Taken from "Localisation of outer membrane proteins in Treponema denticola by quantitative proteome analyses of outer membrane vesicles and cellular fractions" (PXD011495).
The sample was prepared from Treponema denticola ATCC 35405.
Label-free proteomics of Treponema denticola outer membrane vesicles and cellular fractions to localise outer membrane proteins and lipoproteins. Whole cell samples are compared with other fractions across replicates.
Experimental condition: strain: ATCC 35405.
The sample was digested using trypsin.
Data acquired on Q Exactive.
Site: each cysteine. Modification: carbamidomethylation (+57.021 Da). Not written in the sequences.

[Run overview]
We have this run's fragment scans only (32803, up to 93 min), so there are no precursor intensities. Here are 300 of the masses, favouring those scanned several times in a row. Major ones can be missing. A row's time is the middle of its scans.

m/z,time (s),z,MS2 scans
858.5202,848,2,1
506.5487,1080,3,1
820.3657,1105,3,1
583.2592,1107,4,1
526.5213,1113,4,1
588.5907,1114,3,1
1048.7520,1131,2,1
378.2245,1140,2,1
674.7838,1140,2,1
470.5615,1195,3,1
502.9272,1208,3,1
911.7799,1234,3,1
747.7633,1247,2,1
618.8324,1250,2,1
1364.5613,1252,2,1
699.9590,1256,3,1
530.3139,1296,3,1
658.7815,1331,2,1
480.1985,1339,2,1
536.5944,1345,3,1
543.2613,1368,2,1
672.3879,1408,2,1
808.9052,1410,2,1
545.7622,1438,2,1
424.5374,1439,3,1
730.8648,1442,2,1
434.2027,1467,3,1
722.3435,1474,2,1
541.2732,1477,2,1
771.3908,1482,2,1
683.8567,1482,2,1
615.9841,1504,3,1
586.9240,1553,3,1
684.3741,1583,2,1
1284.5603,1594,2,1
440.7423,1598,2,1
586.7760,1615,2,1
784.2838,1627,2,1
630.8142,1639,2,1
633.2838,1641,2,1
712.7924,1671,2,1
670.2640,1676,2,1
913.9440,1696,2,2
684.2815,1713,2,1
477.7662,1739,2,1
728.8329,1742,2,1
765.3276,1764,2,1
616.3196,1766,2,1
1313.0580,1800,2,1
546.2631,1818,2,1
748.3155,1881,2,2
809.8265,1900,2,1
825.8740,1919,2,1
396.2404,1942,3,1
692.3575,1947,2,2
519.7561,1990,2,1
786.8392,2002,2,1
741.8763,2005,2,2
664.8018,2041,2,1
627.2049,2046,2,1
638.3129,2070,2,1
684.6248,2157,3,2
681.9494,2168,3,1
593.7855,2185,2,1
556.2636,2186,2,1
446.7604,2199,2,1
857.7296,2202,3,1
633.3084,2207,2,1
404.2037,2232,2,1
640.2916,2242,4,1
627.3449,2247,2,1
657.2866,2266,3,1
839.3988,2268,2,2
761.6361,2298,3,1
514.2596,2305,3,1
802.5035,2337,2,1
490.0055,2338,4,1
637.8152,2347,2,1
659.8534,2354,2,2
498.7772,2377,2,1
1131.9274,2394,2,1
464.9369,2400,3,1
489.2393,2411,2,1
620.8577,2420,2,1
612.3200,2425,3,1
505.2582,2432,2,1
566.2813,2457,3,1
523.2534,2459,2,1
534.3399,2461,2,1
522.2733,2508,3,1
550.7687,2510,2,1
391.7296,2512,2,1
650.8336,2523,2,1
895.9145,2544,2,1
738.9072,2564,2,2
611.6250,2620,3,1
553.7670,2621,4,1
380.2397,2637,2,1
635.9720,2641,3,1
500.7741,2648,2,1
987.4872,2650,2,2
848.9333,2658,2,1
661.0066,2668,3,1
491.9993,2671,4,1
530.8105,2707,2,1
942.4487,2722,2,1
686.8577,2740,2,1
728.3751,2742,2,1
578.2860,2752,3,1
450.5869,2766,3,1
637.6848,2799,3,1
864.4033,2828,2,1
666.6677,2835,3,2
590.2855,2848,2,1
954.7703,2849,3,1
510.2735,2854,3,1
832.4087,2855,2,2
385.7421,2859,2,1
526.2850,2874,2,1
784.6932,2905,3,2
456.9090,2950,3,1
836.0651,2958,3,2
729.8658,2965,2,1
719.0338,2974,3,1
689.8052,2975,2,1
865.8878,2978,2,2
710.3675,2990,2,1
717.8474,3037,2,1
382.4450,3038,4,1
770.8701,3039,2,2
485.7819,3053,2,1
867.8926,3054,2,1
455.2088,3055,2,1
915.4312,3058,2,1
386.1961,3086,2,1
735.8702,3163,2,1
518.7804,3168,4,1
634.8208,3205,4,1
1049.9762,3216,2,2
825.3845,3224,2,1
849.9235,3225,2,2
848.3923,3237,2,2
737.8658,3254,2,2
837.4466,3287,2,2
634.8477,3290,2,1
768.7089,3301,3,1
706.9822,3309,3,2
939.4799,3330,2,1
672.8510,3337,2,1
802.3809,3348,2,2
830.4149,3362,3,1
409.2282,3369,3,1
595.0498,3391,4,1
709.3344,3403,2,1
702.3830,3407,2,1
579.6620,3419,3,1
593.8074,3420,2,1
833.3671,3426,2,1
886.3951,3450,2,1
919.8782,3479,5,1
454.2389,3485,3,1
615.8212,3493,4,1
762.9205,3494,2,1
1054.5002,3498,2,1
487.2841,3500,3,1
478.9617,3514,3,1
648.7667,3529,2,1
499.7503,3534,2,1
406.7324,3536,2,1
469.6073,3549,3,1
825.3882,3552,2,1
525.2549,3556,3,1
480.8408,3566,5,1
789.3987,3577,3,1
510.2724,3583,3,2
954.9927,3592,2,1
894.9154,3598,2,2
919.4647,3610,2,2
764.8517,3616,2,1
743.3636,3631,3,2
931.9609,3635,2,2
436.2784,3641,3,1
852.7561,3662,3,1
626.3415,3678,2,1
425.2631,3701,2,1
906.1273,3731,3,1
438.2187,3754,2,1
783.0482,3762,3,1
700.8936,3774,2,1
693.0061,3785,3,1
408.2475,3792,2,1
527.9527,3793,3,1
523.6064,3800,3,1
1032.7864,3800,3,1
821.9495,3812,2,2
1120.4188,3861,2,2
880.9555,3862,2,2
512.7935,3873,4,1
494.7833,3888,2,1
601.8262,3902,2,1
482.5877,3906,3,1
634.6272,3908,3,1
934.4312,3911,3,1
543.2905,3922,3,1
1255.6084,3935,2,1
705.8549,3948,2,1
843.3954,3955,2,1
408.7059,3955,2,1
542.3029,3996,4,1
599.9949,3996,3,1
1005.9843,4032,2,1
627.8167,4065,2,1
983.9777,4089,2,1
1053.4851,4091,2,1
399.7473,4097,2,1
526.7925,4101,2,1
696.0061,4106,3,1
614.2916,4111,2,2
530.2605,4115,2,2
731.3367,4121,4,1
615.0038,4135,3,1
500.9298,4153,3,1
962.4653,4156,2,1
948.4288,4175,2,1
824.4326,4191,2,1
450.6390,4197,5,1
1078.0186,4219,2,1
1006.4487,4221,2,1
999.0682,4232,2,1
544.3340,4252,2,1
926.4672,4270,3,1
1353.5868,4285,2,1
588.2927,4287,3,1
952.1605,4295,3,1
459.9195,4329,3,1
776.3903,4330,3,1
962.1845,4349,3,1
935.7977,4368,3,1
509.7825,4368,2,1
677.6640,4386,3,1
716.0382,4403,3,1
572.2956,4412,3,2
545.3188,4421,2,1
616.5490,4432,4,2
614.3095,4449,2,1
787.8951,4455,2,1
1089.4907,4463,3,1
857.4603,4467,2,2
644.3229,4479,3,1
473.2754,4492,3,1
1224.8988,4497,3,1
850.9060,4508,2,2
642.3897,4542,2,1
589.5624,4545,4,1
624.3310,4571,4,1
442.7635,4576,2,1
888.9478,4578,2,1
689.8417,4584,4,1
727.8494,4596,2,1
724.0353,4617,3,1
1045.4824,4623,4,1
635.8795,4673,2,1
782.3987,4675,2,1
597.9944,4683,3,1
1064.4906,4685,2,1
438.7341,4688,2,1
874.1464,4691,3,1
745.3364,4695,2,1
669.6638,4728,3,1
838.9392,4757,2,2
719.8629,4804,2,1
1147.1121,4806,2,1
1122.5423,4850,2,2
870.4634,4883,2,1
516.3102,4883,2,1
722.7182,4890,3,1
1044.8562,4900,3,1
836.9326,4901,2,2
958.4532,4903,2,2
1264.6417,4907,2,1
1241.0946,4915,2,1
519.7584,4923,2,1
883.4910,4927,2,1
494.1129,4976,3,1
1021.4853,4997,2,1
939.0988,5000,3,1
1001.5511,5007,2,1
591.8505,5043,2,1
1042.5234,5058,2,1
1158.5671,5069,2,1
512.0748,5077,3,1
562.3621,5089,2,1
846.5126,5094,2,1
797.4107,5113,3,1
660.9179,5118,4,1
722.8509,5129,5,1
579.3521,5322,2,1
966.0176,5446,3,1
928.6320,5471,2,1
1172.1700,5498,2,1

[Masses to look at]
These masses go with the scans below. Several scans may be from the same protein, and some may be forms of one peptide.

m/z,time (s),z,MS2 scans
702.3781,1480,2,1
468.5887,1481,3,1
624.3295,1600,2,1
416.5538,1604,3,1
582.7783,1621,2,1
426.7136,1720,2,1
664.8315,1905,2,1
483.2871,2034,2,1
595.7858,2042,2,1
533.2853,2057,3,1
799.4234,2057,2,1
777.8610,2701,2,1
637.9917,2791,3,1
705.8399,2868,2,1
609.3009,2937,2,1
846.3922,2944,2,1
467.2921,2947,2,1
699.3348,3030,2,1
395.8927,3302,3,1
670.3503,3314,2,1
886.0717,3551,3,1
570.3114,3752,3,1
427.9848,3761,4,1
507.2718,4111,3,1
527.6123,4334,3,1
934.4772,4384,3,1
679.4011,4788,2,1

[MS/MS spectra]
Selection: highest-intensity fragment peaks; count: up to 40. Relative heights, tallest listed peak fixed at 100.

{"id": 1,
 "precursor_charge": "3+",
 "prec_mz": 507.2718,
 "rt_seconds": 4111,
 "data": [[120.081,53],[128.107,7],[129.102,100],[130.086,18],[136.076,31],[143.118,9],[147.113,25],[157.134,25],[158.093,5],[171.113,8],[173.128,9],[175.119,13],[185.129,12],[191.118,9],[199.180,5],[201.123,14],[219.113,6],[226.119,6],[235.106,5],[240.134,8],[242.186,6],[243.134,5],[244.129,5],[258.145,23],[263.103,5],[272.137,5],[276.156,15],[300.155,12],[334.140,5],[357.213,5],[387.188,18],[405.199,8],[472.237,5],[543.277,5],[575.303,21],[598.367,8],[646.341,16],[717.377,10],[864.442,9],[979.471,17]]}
Peaks accounted for: 147.113 is y1+; 276.156 is y2+; 405.199 is y3+; 575.303 is y5+; 646.341 is y6+; 717.377 is y7+; 864.442 is y8+; 979.471 is y9+; 185.129 is b2+; 300.155 is b3+; 129.102 is y1-H2O+; 130.086 is y1-NH3+; 258.145 is y2-H2O+; 387.188 is y3-H2O+; 157.134 is a2+; 143.118 is int(GL-CO); 171.113 is int(GL); 191.118 is int(FA-CO); 219.113 is int(FA); 235.106 is int(DF-CO); 242.186 is int(LK); 243.134 is int(LE); 244.129 is int(KD); 263.103 is int(DF); 334.140 is int(DFA); 357.213 is int(DLK); 472.237 is int(DLKD); 120.081 is imm. F
Top hit: IADLKDFAAGLEEK, very strong, 99%
Source protein: Uncharacterized protein (TDE_2244, Q73KH4)

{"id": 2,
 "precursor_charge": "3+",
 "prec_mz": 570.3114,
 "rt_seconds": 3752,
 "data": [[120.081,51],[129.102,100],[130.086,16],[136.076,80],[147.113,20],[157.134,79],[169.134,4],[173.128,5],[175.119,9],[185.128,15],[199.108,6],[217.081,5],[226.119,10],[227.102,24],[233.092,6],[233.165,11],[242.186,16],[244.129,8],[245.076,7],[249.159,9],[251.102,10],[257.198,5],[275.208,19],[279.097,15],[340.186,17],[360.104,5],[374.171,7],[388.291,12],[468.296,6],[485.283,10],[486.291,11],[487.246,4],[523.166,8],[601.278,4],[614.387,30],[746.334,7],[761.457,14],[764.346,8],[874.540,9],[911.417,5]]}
Peaks accounted for: 147.113 is y1+; 275.208 is y2+; 388.291 is y3+; 614.387 is y5+; 761.457 is y6+; 874.540 is y7+; 185.128 is b2+; 129.102 is y1-H2O+; 130.086 is y1-NH3+; 257.198 is y2-H2O+; 157.134 is a2+; 199.108 is int(PE-CO); 217.081 is int(DE-CO); 227.102 is int(PE); 242.186 is int(KL); 244.129 is int(DK); 245.076 is int(DE); 251.102 is int(YD-CO); 279.097 is int(YD); 340.186 is int(PEL); 360.104 is int(DED); 374.171 is int(FPE); 523.166 is int(YDED); 120.081 is imm. F; 136.076 is imm. Y
Top hit: ALYDEDKLFPELKK, very strong, 99%
Source protein: Uncharacterized protein (TDE_2244, Q73KH4)

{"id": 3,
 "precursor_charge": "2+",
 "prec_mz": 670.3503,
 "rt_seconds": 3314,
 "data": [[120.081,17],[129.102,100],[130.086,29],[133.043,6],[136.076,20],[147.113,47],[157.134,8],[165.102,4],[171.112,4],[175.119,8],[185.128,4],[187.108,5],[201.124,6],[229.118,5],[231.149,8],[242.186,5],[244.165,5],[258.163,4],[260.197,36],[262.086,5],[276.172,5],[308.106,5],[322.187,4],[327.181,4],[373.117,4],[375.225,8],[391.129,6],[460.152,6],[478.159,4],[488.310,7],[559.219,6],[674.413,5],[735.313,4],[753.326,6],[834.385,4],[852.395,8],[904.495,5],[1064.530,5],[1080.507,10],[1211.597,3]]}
Peaks accounted for: 147.113 is y1+; 260.197 is y2+; 375.225 is y3+; 488.310 is y4+; 674.413 is y6+; 904.495 is y8+; 1064.530 is y9+; 1211.597 is y10+; 276.172 is b2+; 753.326 is b6+; 852.395 is b7+; 1080.507 is b9+; 129.102 is y1-H2O+; 130.086 is y1-NH3+; 242.186 is y2-H2O+; 258.163 is b2-H2O+; 735.313 is b6-H2O+; 834.385 is b7-H2O+; 187.108 is int(SV); 201.124 is int(LD-CO); 229.118 is int(LD); 262.086 is int(CT); 308.106 is int(FC); 373.117 is int(CTE-H2O); 391.129 is int(CTE); 478.159 is int(CTES); 120.081 is imm. F; 133.043 is imm. C(cam)
Top hit: KFCTESVLDIK, very strong, 99%
Source protein: Uncharacterized protein (TDE_2244, Q73KH4)

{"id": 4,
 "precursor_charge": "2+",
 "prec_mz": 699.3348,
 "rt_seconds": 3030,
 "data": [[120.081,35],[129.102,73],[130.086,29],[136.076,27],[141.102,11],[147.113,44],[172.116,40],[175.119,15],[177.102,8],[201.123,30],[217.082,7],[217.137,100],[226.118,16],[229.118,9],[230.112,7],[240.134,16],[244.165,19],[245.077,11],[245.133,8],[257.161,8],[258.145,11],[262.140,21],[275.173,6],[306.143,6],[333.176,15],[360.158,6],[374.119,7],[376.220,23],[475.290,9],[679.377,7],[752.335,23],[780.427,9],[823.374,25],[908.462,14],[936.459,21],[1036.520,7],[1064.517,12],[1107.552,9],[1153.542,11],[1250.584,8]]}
Peaks accounted for: 147.113 is y1+; 275.173 is y2+; 376.220 is y3+; 475.290 is y4+; 679.377 is y6+; 780.427 is y7+; 1153.542 is y10+; 245.133 is b2+; 360.158 is b3+; 129.102 is y1-H2O+; 130.086 is y1-NH3+; 257.161 is y2-H2O+; 258.145 is y2-NH3+; 217.137 is a2+; 306.143 is int(TGF); 374.119 is int(DEE); 120.081 is imm. F
Top hit: MIDEETGFVTQK, very strong, 99%
Source protein: Uncharacterized protein (TDE_2244, Q73KH4)

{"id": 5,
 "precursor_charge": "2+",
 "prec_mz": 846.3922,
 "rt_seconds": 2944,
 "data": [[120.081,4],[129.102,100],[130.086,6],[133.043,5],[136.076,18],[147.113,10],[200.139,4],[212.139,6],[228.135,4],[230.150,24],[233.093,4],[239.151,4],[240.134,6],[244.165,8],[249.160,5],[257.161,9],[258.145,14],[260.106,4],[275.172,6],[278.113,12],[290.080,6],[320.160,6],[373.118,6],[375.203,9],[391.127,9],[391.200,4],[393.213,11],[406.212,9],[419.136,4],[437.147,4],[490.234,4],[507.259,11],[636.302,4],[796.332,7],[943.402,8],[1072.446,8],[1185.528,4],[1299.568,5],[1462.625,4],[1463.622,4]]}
Peaks accounted for: 147.113 is y1+; 275.172 is y2+; 406.212 is y3+; 636.302 is y5+; 796.332 is y6+; 943.402 is y7+; 1072.446 is y8+; 1299.568 is y10+; 1462.625 is y11+; 230.150 is b2+; 393.213 is b3+; 507.259 is b4+; 1185.528 is b9+; 129.102 is y1-H2O+; 130.086 is y1-NH3+; 257.161 is y2-H2O+; 258.145 is y2-NH3+; 212.139 is b2-H2O+; 375.203 is b3-H2O+; 490.234 is b4-NH3+; 200.139 is int(NI-CO); 228.135 is int(NI); 233.093 is int(TM); 260.106 is int(MQ); 278.113 is int(YN); 290.080 is int(CE); 373.118 is int(CET-H2O); 391.127 is int(CET); 391.200 is int(YNI); 419.136 is int(EFC-H2O); 437.147 is int(EFC); 120.081 is imm. F; 133.043 is imm. C(cam); 136.076 is imm. Y; 1463.622 is y11+ M+1
Top hit: TKYNIEFCETMQK, very strong, 99%
Source protein: Uncharacterized protein (TDE_2244, Q73KH4)

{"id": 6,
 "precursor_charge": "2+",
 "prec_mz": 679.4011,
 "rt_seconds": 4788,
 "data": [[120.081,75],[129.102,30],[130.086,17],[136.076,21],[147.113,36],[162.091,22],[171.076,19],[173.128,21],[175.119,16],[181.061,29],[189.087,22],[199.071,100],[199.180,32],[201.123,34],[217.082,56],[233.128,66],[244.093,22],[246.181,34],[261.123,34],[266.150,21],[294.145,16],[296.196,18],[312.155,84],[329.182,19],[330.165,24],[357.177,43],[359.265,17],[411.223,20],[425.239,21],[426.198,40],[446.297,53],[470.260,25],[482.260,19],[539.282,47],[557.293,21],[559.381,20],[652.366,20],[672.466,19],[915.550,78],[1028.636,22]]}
Peaks accounted for: 147.113 is y1+; 246.181 is y2+; 359.265 is y3+; 446.297 is y4+; 559.381 is y5+; 672.466 is y6+; 915.550 is y9+; 1028.636 is y10+; 217.082 is b2+; 330.165 is b3+; 129.102 is y1-H2O+; 130.086 is y1-NH3+; 199.071 is b2-H2O+; 312.155 is b3-H2O+; 425.239 is b4-H2O+; 482.260 is b5-H2O+; 189.087 is a2+; 173.128 is int(SL-CO); 201.123 is int(SL); 244.093 is int(GAD); 357.177 is int(LGAD)
Top hit: ESLLGADLLSIVK, very strong, 99%
Source protein: 4-hydroxy-3-methylbut-2-en-1-yl diphosphate synthase (flavodoxin) (ispG, Q73N90)

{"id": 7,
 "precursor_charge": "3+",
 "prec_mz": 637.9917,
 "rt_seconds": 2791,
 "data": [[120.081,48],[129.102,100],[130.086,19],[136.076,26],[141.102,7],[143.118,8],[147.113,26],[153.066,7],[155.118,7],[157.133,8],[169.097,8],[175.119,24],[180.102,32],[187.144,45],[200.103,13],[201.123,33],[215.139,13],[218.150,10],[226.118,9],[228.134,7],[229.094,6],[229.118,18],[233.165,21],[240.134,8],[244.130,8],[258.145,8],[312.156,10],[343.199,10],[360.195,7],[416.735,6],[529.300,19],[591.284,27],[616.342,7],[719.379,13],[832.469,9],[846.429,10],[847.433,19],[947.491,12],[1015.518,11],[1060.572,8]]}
Compared with scan 3, this peptide measures about 572.27 Da heavier. Moved by the same mass: that scan's y1+ to 719.379 (y6+ here), y2+ to 832.469 (y7+ here), y3+ to 947.491 (y8+ here), y4+ to 1060.572 (y9+ here).
Peaks accounted for: 175.119 is y1+; 591.284 is y5+; 719.379 is y6+; 360.195 is y6++; 832.469 is y7+; 416.735 is y7++; 947.491 is y8+; 1060.572 is y9+; 120.081 is imm. F
Top hit: KFCTESVLDIKNNSTR, strong, 90%
Source protein: Uncharacterized protein (TDE_2244, Q73KH4)

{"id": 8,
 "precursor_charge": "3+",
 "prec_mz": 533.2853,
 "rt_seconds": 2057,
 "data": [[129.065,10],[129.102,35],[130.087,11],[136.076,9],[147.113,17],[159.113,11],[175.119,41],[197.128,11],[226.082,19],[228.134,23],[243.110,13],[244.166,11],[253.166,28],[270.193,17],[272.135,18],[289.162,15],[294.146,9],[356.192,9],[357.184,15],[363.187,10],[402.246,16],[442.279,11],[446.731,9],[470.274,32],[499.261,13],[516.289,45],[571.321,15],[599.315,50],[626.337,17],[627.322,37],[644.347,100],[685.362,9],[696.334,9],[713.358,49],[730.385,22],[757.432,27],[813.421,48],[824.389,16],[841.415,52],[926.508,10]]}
Peaks accounted for: 175.119 is y1+; 289.162 is y2+; 402.246 is y3+; 516.289 is y4+; 644.347 is y5+; 757.432 is y6+; 270.193 is b2+; 470.274 is b4+; 599.315 is b5+; 713.358 is b6+; 357.184 is b6++; 841.415 is b7+; 272.135 is y2-NH3+; 499.261 is y4-NH3+; 627.322 is y5-NH3+; 253.166 is b2-NH3+; 696.334 is b6-NH3+; 824.389 is b7-NH3+; 442.279 is a4+; 571.321 is a5+; 685.362 is a6+; 813.421 is a7+; 228.134 is int(NL); 243.110 is int(NQ); 356.192 is int(NQI)
Top hit: IRAEENQIQNLNR, very strong, 99%
Source protein: Uncharacterized protein (TDE_2244, Q73KH4)

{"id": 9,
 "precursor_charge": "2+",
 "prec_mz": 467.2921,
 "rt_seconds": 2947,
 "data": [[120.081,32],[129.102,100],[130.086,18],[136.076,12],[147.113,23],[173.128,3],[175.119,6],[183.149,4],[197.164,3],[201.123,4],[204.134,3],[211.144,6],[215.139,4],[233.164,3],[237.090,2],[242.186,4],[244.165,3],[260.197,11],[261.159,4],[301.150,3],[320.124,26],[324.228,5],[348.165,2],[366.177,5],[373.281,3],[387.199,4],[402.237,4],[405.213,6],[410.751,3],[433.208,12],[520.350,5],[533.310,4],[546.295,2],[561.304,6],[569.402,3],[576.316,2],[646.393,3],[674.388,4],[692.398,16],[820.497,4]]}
Peaks accounted for: 147.113 is y1+; 260.197 is y2+; 373.281 is y3+; 520.350 is y4+; 692.398 is y6+; 820.497 is y7+; 410.751 is y7++; 242.186 is b2+; 561.304 is b5+; 674.388 is b6+; 129.102 is y1-H2O+; 130.086 is y1-NH3+; 402.237 is y7-NH3++; 533.310 is a5+; 646.393 is a6+; 301.150 is int(KGD); 320.124 is int(GDF); 433.208 is int(GDFL); 120.081 is imm. F
Top hit: LKGDFLLK, very strong, 99%
Source protein: Uncharacterized protein (TDE_2244, Q73KH4)

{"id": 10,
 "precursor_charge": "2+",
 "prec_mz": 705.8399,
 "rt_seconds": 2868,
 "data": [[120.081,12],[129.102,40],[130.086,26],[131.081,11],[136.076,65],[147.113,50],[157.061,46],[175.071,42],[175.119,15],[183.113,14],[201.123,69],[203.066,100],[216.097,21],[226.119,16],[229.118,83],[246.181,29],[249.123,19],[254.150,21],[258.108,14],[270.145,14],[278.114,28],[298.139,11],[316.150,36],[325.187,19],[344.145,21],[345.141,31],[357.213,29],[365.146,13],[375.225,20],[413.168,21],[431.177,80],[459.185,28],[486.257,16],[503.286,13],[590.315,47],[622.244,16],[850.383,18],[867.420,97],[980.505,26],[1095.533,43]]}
Peaks accounted for: 147.113 is y1+; 246.181 is y2+; 375.225 is y3+; 503.286 is y4+; 590.315 is y5+; 867.420 is y7+; 980.505 is y8+; 1095.533 is y9+; 203.066 is b2+; 316.150 is b3+; 431.177 is b4+; 129.102 is y1-H2O+; 130.086 is y1-NH3+; 357.213 is y3-H2O+; 486.257 is y4-NH3+; 298.139 is b3-H2O+; 413.168 is b4-H2O+; 175.071 is a2+; 201.123 is int(DI-CO); 216.097 is int(SQ); 229.118 is int(DI); 258.108 is int(QE); 278.114 is int(YN); 344.145 is int(DID); 345.141 is int(SQE); 365.146 is int(YNS); 459.185 is int(NSQE); 136.076 is imm. Y
Top hit: SDIDIYNSQEVK, very strong, 99%
Source protein: Uncharacterized protein (TDE_2244, Q73KH4)

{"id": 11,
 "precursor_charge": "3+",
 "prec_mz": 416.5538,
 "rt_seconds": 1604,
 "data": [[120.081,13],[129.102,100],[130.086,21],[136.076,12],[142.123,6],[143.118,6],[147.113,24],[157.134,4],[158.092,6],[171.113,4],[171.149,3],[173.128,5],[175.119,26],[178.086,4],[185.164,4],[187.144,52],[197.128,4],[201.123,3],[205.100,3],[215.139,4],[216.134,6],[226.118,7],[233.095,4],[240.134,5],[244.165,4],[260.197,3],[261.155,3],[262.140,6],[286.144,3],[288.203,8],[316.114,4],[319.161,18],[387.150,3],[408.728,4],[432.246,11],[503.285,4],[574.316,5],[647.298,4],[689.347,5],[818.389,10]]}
Peaks accounted for: 147.113 is y1+; 262.140 is y2+; 319.161 is y3+; 432.246 is y4+; 503.285 is y5+; 574.316 is y6+; 689.347 is y7+; 818.389 is y8+; 215.139 is b2+; 129.102 is y1-H2O+; 130.086 is y1-NH3+; 197.128 is b2-H2O+; 187.144 is a2+; 316.114 is int(EDA); 387.150 is int(EDAA)
Top hit: TISKEDAALGDK, very strong, 99%
Source protein: BON domain-containing protein (TDE_0009, Q73RS6)

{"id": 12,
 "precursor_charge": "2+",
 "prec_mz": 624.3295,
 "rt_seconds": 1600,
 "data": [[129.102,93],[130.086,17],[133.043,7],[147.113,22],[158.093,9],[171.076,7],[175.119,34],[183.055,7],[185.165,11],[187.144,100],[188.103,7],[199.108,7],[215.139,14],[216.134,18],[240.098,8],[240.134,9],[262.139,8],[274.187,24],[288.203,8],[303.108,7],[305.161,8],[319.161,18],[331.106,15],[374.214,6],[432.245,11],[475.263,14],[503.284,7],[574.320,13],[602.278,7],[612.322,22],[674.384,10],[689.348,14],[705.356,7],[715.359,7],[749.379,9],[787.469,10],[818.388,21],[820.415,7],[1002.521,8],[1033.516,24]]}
The same neutral mass as scan 11, at another charge and at about the same time. Shared peaks include that scan's y1+, y2+, y3+, y4+, y5+, y6+, y7+ and y8+.
Peaks accounted for: 147.113 is y1+; 262.139 is y2+; 319.161 is y3+; 432.245 is y4+; 503.284 is y5+; 574.320 is y6+; 689.348 is y7+; 818.388 is y8+; 1033.516 is y10+; 215.139 is b2+; 129.102 is y1-H2O+; 130.086 is y1-NH3+; 187.144 is a2+; 216.134 is int(SK)
Top hit: TISKEDAALGDK, very strong, 99%
Source protein: BON domain-containing protein (TDE_0009, Q73RS6)

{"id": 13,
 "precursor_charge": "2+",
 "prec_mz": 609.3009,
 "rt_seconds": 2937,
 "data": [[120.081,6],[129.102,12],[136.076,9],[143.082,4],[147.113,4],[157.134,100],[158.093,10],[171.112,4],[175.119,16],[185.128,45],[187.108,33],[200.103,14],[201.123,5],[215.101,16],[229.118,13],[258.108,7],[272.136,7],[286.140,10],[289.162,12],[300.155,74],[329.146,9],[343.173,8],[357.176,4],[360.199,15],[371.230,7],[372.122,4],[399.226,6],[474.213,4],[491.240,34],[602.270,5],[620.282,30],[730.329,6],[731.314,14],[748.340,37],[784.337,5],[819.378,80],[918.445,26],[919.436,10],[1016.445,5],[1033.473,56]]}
Peaks accounted for: 175.119 is y1+; 289.162 is y3+; 360.199 is y4+; 491.240 is y5+; 620.282 is y6+; 748.340 is y7+; 819.378 is y8+; 918.445 is y9+; 1033.473 is y10+; 185.128 is b2+; 300.155 is b3+; 399.226 is b4+; 158.093 is y1-NH3+; 272.136 is y3-NH3+; 343.173 is y4-NH3+; 474.213 is y5-NH3+; 602.270 is y6-H2O+; 730.329 is y7-H2O+; 731.314 is y7-NH3+; 1016.445 is y10-NH3+; 157.134 is a2+; 371.230 is a4+; 171.112 is int(VA); 187.108 is int(DV-CO); 200.103 is int(AQ); 201.123 is int(ID-CO); 215.101 is int(DV); 229.118 is int(ID); 258.108 is int(QE); 286.140 is int(DVA); 329.146 is int(AQE)
Top hit: AIDVAQEMAGGR, very strong, 99%
Source protein: BON domain-containing protein (TDE_0009, Q73RS6)

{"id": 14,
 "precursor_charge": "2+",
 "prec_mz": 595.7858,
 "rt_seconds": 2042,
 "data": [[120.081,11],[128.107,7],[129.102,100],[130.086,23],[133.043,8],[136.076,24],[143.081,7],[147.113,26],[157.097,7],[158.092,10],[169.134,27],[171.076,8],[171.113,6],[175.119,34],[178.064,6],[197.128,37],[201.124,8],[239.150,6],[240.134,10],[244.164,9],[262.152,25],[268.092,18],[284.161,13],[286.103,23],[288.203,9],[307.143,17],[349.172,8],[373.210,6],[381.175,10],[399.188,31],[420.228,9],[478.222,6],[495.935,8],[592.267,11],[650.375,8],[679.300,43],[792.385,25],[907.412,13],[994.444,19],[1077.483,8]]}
Peaks accounted for: 175.119 is y1+; 262.152 is y2+; 478.222 is y4+; 592.267 is y5+; 679.300 is y6+; 792.385 is y7+; 907.412 is y8+; 994.444 is y9+; 197.128 is b2+; 284.161 is b3+; 399.188 is b4+; 158.092 is y1-NH3+; 381.175 is b4-H2O+; 169.134 is a2+; 201.124 is int(LS)
Top hit: (+26)-LGSDLSNSESR, moderate, 70%
Source protein: Uncharacterized protein (TDE_2244, Q73KH4), if the peptide is right

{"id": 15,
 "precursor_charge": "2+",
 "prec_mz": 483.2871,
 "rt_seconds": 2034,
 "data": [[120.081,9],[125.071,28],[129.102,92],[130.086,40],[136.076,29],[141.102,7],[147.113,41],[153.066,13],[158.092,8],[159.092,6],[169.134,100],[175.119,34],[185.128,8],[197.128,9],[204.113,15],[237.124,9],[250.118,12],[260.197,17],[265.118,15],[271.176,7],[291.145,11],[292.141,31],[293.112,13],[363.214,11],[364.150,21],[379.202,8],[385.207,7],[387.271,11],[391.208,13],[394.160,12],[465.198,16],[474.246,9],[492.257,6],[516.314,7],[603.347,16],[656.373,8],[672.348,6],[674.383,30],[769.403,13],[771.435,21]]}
Peaks accounted for: none
Top hit: not identified

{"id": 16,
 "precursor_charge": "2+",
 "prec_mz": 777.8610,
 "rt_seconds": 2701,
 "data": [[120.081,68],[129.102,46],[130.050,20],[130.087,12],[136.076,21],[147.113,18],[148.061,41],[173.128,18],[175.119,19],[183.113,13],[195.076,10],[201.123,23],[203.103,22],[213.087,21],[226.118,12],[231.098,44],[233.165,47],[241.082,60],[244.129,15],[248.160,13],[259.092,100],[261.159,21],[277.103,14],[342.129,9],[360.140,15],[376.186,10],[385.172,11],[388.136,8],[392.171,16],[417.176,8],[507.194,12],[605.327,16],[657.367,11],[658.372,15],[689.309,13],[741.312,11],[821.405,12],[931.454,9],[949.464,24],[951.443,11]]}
Peaks accounted for: 148.061 is y1+; 277.103 is y2+; 507.194 is y4+; 261.159 is b2+; 376.186 is b3+; 605.327 is b5+; 821.405 is b7+; 949.464 is b8+; 130.050 is y1-H2O+; 259.092 is y2-H2O+; 388.136 is y3-H2O+; 931.454 is b8-H2O+; 233.165 is a2+; 173.128 is int(VT-CO); 183.113 is int(VT-H2O); 201.123 is int(VT); 203.103 is int(TE-CO); 213.087 is int(TE-H2O); 231.098 is int(TE); 244.129 is int(DK); 342.129 is int(TEE-H2O); 360.140 is int(TEE); 120.081 is imm. F
Top hit: FLDKTSEQVTEEE, very strong, 99%
Source protein: Uncharacterized protein (TDE_2244, Q73KH4)

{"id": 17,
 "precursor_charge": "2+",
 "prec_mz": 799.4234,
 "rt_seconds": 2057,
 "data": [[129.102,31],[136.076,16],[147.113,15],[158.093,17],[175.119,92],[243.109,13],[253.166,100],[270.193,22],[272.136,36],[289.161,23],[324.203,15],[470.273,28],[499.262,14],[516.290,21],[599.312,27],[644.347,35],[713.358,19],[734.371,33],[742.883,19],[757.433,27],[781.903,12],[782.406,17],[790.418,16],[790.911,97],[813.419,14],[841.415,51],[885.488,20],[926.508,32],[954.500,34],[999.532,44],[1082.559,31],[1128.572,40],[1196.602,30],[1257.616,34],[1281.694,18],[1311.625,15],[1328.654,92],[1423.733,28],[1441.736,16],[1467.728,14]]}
The same neutral mass as scan 8, at another charge and at about the same time. The peaks in common include that scan's b5+, b6+, b7+, y1+, y2+, y4+, y5+ and y6+.
Peaks accounted for: 175.119 is y1+; 289.161 is y2+; 516.290 is y4+; 644.347 is y5+; 757.433 is y6+; 885.488 is y7+; 999.532 is y8+; 1128.572 is y9+; 1257.616 is y10+; 1328.654 is y11+; 742.883 is y12++; 270.193 is b2+; 470.273 is b4+; 599.312 is b5+; 713.358 is b6+; 841.415 is b7+; 954.500 is b8+; 1082.559 is b9+; 1196.602 is b10+; 1423.733 is b12+; 158.093 is y1-NH3+; 272.136 is y2-NH3+; 499.262 is y4-NH3+; 1311.625 is y11-NH3+; 1467.728 is y12-NH3+; 734.371 is y12-NH3++; 253.166 is b2-NH3+; 324.203 is b3-NH3+; 813.419 is a7+; 926.508 is a8+; 790.418 is p-H2O++; 790.911 is p-NH3++; 243.109 is int(NQ)
Top hit: IRAEENQIQNLNR, very strong, 99%
Source protein: Uncharacterized protein (TDE_2244, Q73KH4)

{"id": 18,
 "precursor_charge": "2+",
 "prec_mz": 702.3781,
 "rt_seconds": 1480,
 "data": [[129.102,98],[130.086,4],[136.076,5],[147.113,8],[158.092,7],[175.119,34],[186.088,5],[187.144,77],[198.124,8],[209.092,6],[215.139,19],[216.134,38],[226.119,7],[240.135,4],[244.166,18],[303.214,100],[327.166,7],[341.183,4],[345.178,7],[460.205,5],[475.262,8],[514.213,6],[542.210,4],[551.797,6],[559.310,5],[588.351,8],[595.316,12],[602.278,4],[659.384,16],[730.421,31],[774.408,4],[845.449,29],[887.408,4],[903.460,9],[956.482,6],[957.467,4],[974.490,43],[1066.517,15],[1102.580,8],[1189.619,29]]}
Compared with scan 12, the neutral mass is about 156.10 Da heavier. The peaks in common include that scan's b2+. Shifted by that mass: scan 12's y1+ to 303.214 (y2+ here), y3+ to 475.262 (y4+ here), y4+ to 588.351 (y5+ here), y5+ to 659.384 (y6+ here), y6+ to 730.421 (y7+ here).
Peaks accounted for: 175.119 is y1+; 303.214 is y2+; 475.262 is y4+; 588.351 is y5+; 659.384 is y6+; 730.421 is y7+; 845.449 is y8+; 974.490 is y9+; 1102.580 is y10+; 551.797 is y10++; 1189.619 is y11+; 595.316 is y11++; 215.139 is b2+; 559.310 is b5+; 158.092 is y1-NH3+; 956.482 is y9-H2O+; 957.467 is y9-NH3+; 187.144 is a2+; 198.124 is int(SK-H2O); 216.134 is int(SK); 327.166 is int(SKE-H2O); 345.178 is int(SKE); 460.205 is int(SKED)
Top hit: TISKEDAALGDKR, very strong, 99%
Source protein: BON domain-containing protein (TDE_0009, Q73RS6)

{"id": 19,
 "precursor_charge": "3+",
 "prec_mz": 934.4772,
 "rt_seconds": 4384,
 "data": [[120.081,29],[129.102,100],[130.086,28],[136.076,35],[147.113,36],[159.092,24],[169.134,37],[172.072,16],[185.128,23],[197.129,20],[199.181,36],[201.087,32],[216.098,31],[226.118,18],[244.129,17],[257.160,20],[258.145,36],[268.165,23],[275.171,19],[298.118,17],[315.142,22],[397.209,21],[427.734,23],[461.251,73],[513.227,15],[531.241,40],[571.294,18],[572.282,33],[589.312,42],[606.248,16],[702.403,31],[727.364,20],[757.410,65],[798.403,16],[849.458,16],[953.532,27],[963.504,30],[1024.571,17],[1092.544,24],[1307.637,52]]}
Peaks accounted for: 147.113 is y1+; 275.171 is y2+; 461.251 is y3+; 589.312 is y4+; 849.458 is y6+; 963.504 is y7+; 1092.544 is y8+; 1307.637 is y10+; 757.410 is b7+; 427.734 is b8++; 953.532 is b9+; 1024.571 is b10+; 129.102 is y1-H2O+; 130.086 is y1-NH3+; 257.160 is y2-H2O+; 258.145 is y2-NH3+; 571.294 is y4-H2O+; 572.282 is y4-NH3+; 169.134 is b3-H2O++; 199.181 is a2+; 172.072 is int(NG); 197.129 is int(PV); 201.087 is int(AE); 216.098 is int(SQ); 244.129 is int(KD); 268.165 is int(PVA); 315.142 is int(QW); 397.209 is int(PVAE); 120.081 is imm. F; 159.092 is imm. W
Top hit: LIKDTADPVAEANGVSQENFLQWQK, very strong, 99%
Source protein: Uncharacterized protein (TDE_2244, Q73KH4)

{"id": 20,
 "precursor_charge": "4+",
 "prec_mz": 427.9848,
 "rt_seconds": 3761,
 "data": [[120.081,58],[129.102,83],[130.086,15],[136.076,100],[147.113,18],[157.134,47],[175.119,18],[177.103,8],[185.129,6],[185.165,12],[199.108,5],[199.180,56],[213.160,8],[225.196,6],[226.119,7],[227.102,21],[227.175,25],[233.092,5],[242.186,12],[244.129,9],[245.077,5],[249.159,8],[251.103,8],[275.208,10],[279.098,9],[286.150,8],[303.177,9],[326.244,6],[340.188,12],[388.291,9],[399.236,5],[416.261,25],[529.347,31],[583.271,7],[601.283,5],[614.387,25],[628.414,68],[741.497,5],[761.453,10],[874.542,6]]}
The same neutral mass as scan 2, in a different charge state and at about the same time. Recurring here: that scan's b2+, y1+, y2+, y3+, y5+, y6+ and y7+.
Peaks accounted for: 147.113 is y1+; 275.208 is y2+; 388.291 is y3+; 614.387 is y5+; 761.453 is y6+; 874.542 is y7+; 185.129 is b2+; 129.102 is y1-H2O+; 130.086 is y1-NH3+; 157.134 is a2+; 340.188 is int(PEL); 120.081 is imm. F; 136.076 is imm. Y
Top hit: ALYDEDKLFPELKK, very strong, 99%
Source protein: Uncharacterized protein (TDE_2244, Q73KH4)

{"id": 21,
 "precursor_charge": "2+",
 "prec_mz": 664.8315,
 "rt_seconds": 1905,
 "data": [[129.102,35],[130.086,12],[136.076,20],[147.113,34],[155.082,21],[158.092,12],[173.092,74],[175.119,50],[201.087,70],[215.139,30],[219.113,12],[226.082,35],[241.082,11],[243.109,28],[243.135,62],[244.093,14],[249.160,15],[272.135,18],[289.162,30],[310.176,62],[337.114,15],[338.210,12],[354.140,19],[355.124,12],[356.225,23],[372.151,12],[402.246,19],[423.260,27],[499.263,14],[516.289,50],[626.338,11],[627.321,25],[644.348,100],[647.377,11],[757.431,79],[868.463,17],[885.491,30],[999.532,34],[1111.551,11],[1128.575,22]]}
Compared with scan 17, the neutral mass is about 269.18 Da lighter. Shared peaks include that scan's y1+, y2+, y4+, y5+, y6+, y7+, y8+ and y9+. Shifted by that mass: scan 17's b4+ to 201.087 (b2+ here).
Peaks accounted for: 175.119 is y1+; 289.162 is y2+; 402.246 is y3+; 516.289 is y4+; 644.348 is y5+; 757.431 is y6+; 885.491 is y7+; 999.532 is y8+; 1128.575 is y9+; 201.087 is b2+; 158.092 is y1-NH3+; 272.135 is y2-NH3+; 499.263 is y4-NH3+; 627.321 is y5-NH3+; 868.463 is y7-NH3+; 1111.551 is y9-NH3+; 173.092 is a2+; 226.082 is int(EN-H2O); 243.109 is int(NQ); 244.093 is int(EN); 354.140 is int(ENQ-H2O); 372.151 is int(ENQ)
Top hit: AEENQIQNLNR, very strong, 99%
Source protein: Uncharacterized protein (TDE_2244, Q73KH4)

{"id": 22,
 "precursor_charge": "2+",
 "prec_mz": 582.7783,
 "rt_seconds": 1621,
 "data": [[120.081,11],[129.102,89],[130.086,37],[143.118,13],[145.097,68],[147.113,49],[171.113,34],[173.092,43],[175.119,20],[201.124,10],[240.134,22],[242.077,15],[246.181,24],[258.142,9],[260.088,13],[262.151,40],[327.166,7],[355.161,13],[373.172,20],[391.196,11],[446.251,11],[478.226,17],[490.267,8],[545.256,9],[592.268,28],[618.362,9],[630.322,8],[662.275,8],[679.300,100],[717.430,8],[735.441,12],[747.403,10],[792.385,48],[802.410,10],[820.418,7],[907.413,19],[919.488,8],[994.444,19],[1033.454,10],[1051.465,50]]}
Peaks accounted for: 175.119 is y1+; 262.151 is y2+; 391.196 is y3+; 478.226 is y4+; 592.268 is y5+; 679.300 is y6+; 792.385 is y7+; 907.413 is y8+; 994.444 is y9+; 1051.465 is y10+; 171.113 is b2+; 258.142 is b3+; 373.172 is b4+; 662.275 is y6-NH3+; 1033.454 is y10-H2O+; 240.134 is b3-H2O+; 355.161 is b4-H2O+; 143.118 is a2+; 201.124 is int(LS); 242.077 is int(GSD-H2O); 260.088 is int(GSD)
Top hit: LGSDLSNSESR, very strong, 99%
Source protein: Uncharacterized protein (TDE_2244, Q73KH4)

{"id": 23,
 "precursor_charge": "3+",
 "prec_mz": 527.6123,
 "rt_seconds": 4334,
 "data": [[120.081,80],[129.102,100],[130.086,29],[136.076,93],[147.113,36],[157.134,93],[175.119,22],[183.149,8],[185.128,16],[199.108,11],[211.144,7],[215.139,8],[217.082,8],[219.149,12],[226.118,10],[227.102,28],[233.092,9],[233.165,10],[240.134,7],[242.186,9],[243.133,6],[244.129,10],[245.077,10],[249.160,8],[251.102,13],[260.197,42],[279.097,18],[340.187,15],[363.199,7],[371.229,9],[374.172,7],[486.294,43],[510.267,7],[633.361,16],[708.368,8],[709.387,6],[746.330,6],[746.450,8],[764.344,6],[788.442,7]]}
Against scan 20, this peptide measures about 128.10 Da lighter. The peaks in common include that scan's b2+ and y1+. Shifted by that mass: that scan's y3+ to 260.197 (y2+ here), y5+ to 486.294 (y4+ here), y6+ to 633.361 (y5+ here), y7+ to 746.450 (y6+ here).
Peaks accounted for: 147.113 is y1+; 260.197 is y2+; 486.294 is y4+; 633.361 is y5+; 746.450 is y6+; 185.128 is b2+; 129.102 is y1-H2O+; 130.086 is y1-NH3+; 242.186 is y2-H2O+; 371.229 is y3-H2O+; 157.134 is a2+; 199.108 is int(PE-CO); 215.139 is int(EL-CO); 217.082 is int(DE-CO); 227.102 is int(PE); 243.133 is int(EL); 244.129 is int(DK); 245.077 is int(DE); 251.102 is int(YD-CO); 279.097 is int(YD); 340.187 is int(PEL); 374.172 is int(FPE); 120.081 is imm. F; 136.076 is imm. Y
Top hit: ALYDEDKLFPELK, very strong, 99%
Source protein: Uncharacterized protein (TDE_2244, Q73KH4)

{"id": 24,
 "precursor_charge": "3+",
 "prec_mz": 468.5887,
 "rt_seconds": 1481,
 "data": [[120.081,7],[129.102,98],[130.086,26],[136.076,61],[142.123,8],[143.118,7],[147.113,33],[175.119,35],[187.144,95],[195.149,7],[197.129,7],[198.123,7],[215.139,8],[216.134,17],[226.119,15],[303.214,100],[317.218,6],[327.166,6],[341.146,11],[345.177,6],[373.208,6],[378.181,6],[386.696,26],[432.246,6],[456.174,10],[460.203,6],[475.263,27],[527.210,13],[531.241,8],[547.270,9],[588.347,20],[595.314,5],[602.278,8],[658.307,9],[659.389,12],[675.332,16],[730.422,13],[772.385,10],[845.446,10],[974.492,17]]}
Same neutral mass as scan 18, in a different charge state and at about the same time. The peaks in common include scan 18's y2+, y4+, y5+, y6+, y7+, y8+, y9+ and y11++.
Peaks accounted for: 175.119 is y1+; 303.214 is y2+; 475.263 is y4+; 588.347 is y5+; 659.389 is y6+; 730.422 is y7+; 845.446 is y8+; 974.492 is y9+; 595.314 is y11++; 215.139 is b2+; 197.129 is b2-H2O+; 187.144 is a2+; 198.123 is int(SK-H2O); 216.134 is int(SK); 327.166 is int(SKE-H2O); 345.177 is int(SKE); 460.203 is int(SKED)
Top hit: TISKEDAALGDKR, very strong, 99%
Source protein: BON domain-containing protein (TDE_0009, Q73RS6)

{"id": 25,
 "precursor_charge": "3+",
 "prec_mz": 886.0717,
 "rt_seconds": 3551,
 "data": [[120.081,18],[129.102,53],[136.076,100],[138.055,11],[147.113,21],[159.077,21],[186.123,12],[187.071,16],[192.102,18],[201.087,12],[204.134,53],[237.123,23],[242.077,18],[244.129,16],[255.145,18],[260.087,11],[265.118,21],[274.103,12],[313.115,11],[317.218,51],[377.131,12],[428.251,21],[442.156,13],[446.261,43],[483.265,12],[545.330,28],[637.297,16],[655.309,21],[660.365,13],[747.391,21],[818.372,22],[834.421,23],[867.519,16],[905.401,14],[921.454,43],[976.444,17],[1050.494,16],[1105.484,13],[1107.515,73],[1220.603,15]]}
Peaks accounted for: 147.113 is y1+; 204.134 is y2+; 317.218 is y3+; 446.261 is y4+; 545.330 is y5+; 747.391 is y7+; 834.421 is y8+; 921.454 is y9+; 1050.494 is y10+; 1107.515 is y11+; 1220.603 is y12+; 265.118 is b2+; 655.309 is b5+; 818.372 is b6+; 905.401 is b7+; 976.444 is b8+; 1105.484 is b9+; 129.102 is y1-H2O+; 186.123 is y2-H2O+; 428.251 is y4-H2O+; 637.297 is b5-H2O+; 237.123 is a2+; 159.077 is int(SA); 187.071 is int(EG); 201.087 is int(AE); 242.077 is int(GDS-H2O); 244.129 is int(DK); 260.087 is int(GDS); 274.103 is int(DSA); 377.131 is int(SSSD); 120.081 is imm. F; 136.076 is imm. Y
Top hit: YTDKFYSAEGDSALGESSSDVELGK isolated at M+1, very strong, 99%
Source protein: Uncharacterized protein (TDE_2244, Q73KH4)

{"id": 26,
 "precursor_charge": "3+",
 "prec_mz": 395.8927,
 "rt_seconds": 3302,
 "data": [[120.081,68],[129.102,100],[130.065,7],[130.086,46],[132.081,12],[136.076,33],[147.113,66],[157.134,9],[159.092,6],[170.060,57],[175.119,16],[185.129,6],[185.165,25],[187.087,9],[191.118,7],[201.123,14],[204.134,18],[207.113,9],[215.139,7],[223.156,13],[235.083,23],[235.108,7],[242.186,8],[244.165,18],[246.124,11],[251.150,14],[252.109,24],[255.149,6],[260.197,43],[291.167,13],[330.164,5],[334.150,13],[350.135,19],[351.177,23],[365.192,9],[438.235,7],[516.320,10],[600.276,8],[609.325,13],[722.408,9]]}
Peaks accounted for: 147.113 is y1+; 260.197 is y2+; 609.325 is y5+; 722.408 is y6+; 129.102 is y1-H2O+; 130.086 is y1-NH3+; 242.186 is y2-H2O+; 185.165 is a2+; 350.135 is int(SFD); 351.177 is int(VNH); 365.192 is int(NHI); 120.081 is imm. F
Top hit: IVNHISFDLK, strong, 90%
Source protein: BON domain-containing protein (TDE_0009, Q73RS6)

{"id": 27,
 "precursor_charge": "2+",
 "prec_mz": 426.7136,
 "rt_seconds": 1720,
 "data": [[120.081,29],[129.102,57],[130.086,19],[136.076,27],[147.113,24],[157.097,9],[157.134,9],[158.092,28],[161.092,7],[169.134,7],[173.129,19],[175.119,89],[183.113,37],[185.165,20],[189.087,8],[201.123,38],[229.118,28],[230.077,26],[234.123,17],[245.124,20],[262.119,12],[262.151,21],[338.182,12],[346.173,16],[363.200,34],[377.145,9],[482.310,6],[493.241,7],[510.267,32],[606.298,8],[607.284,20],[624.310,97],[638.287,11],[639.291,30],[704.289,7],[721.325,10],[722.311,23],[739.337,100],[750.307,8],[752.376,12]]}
Peaks accounted for: 175.119 is y1+; 262.151 is y2+; 363.200 is y3+; 510.267 is y4+; 624.310 is y5+; 739.337 is y6+; 229.118 is b2+; 158.092 is y1-NH3+; 245.124 is y2-NH3+; 346.173 is y3-NH3+; 493.241 is y4-NH3+; 606.298 is y5-H2O+; 607.284 is y5-NH3+; 721.325 is y6-H2O+; 722.311 is y6-NH3+; 201.123 is a2+; 161.092 is int(TS-CO); 189.087 is int(TS); 230.077 is int(DN); 234.123 is int(NF-CO); 262.119 is int(NF); 377.145 is int(DNF); 120.081 is imm. F
Top hit: IDNFTSR, very strong, 99%
Source protein: Uncharacterized protein (TDE_2244, Q73KH4)

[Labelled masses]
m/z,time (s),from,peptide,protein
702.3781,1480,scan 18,TISKEDAALGDKR,BON domain-containing protein (Q73RS6)
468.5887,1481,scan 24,TISKEDAALGDKR,BON domain-containing protein (Q73RS6)
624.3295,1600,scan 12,TISKEDAALGDK,BON domain-containing protein (Q73RS6)
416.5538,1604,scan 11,TISKEDAALGDK,BON domain-containing protein (Q73RS6)
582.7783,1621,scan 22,LGSDLSNSESR,Uncharacterized protein (Q73KH4)
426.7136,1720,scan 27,IDNFTSR,Uncharacterized protein (Q73KH4)
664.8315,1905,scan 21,AEENQIQNLNR,Uncharacterized protein (Q73KH4)
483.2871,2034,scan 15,no label,-
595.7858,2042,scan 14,(+26)-LGSDLSNSESR (uncertain),"Uncharacterized protein (Q73KH4), if the peptide is right"
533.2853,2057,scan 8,IRAEENQIQNLNR,Uncharacterized protein (Q73KH4)
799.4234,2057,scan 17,IRAEENQIQNLNR,Uncharacterized protein (Q73KH4)
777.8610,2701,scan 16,FLDKTSEQVTEEE,Uncharacterized protein (Q73KH4)
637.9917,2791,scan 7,KFCTESVLDIKNNSTR,Uncharacterized protein (Q73KH4)
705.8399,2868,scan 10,SDIDIYNSQEVK,Uncharacterized protein (Q73KH4)
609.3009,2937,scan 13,AIDVAQEMAGGR,BON domain-containing protein (Q73RS6)
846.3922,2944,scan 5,TKYNIEFCETMQK,Uncharacterized protein (Q73KH4)
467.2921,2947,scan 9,LKGDFLLK,Uncharacterized protein (Q73KH4)
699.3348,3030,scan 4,MIDEETGFVTQK,Uncharacterized protein (Q73KH4)
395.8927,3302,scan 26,IVNHISFDLK,BON domain-containing protein (Q73RS6)
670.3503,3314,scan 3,KFCTESVLDIK,Uncharacterized protein (Q73KH4)
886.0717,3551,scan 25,YTDKFYSAEGDSALGESSSDVELGK isolated at M+1,Uncharacterized protein (Q73KH4)
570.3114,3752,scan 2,ALYDEDKLFPELKK,Uncharacterized protein (Q73KH4)
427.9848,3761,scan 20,ALYDEDKLFPELKK,Uncharacterized protein (Q73KH4)
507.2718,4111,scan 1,IADLKDFAAGLEEK,Uncharacterized protein (Q73KH4)
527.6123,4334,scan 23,ALYDEDKLFPELK,Uncharacterized protein (Q73KH4)
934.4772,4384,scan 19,LIKDTADPVAEANGVSQENFLQWQK,Uncharacterized protein (Q73KH4)
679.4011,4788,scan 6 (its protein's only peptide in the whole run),ESLLGADLLSIVK,ispG (rests on one peptide)

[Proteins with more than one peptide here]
- Scans 1, 2, 3, 4, 5, 7, 8, 9, 10, 16, 17, 19, 20, 21, 22, 23, 25 and 27: 16 peptides of Uncharacterized protein (TDE_2244, Q73KH4). These scans cover residues 33-57, 63-78, 103-110, 187-212, 220-230, 233-244, 258-264, 283-307, 325-350 and 380-406 of its 406 residues. Scan 14 may belong here too.
- Scans 11, 12, 13, 18, 24 and 26: 4 peptides of BON domain-containing protein (TDE_0009, Q73RS6). These scans cover residues 185-197, 207-216 and 246-257 of its 273 residues.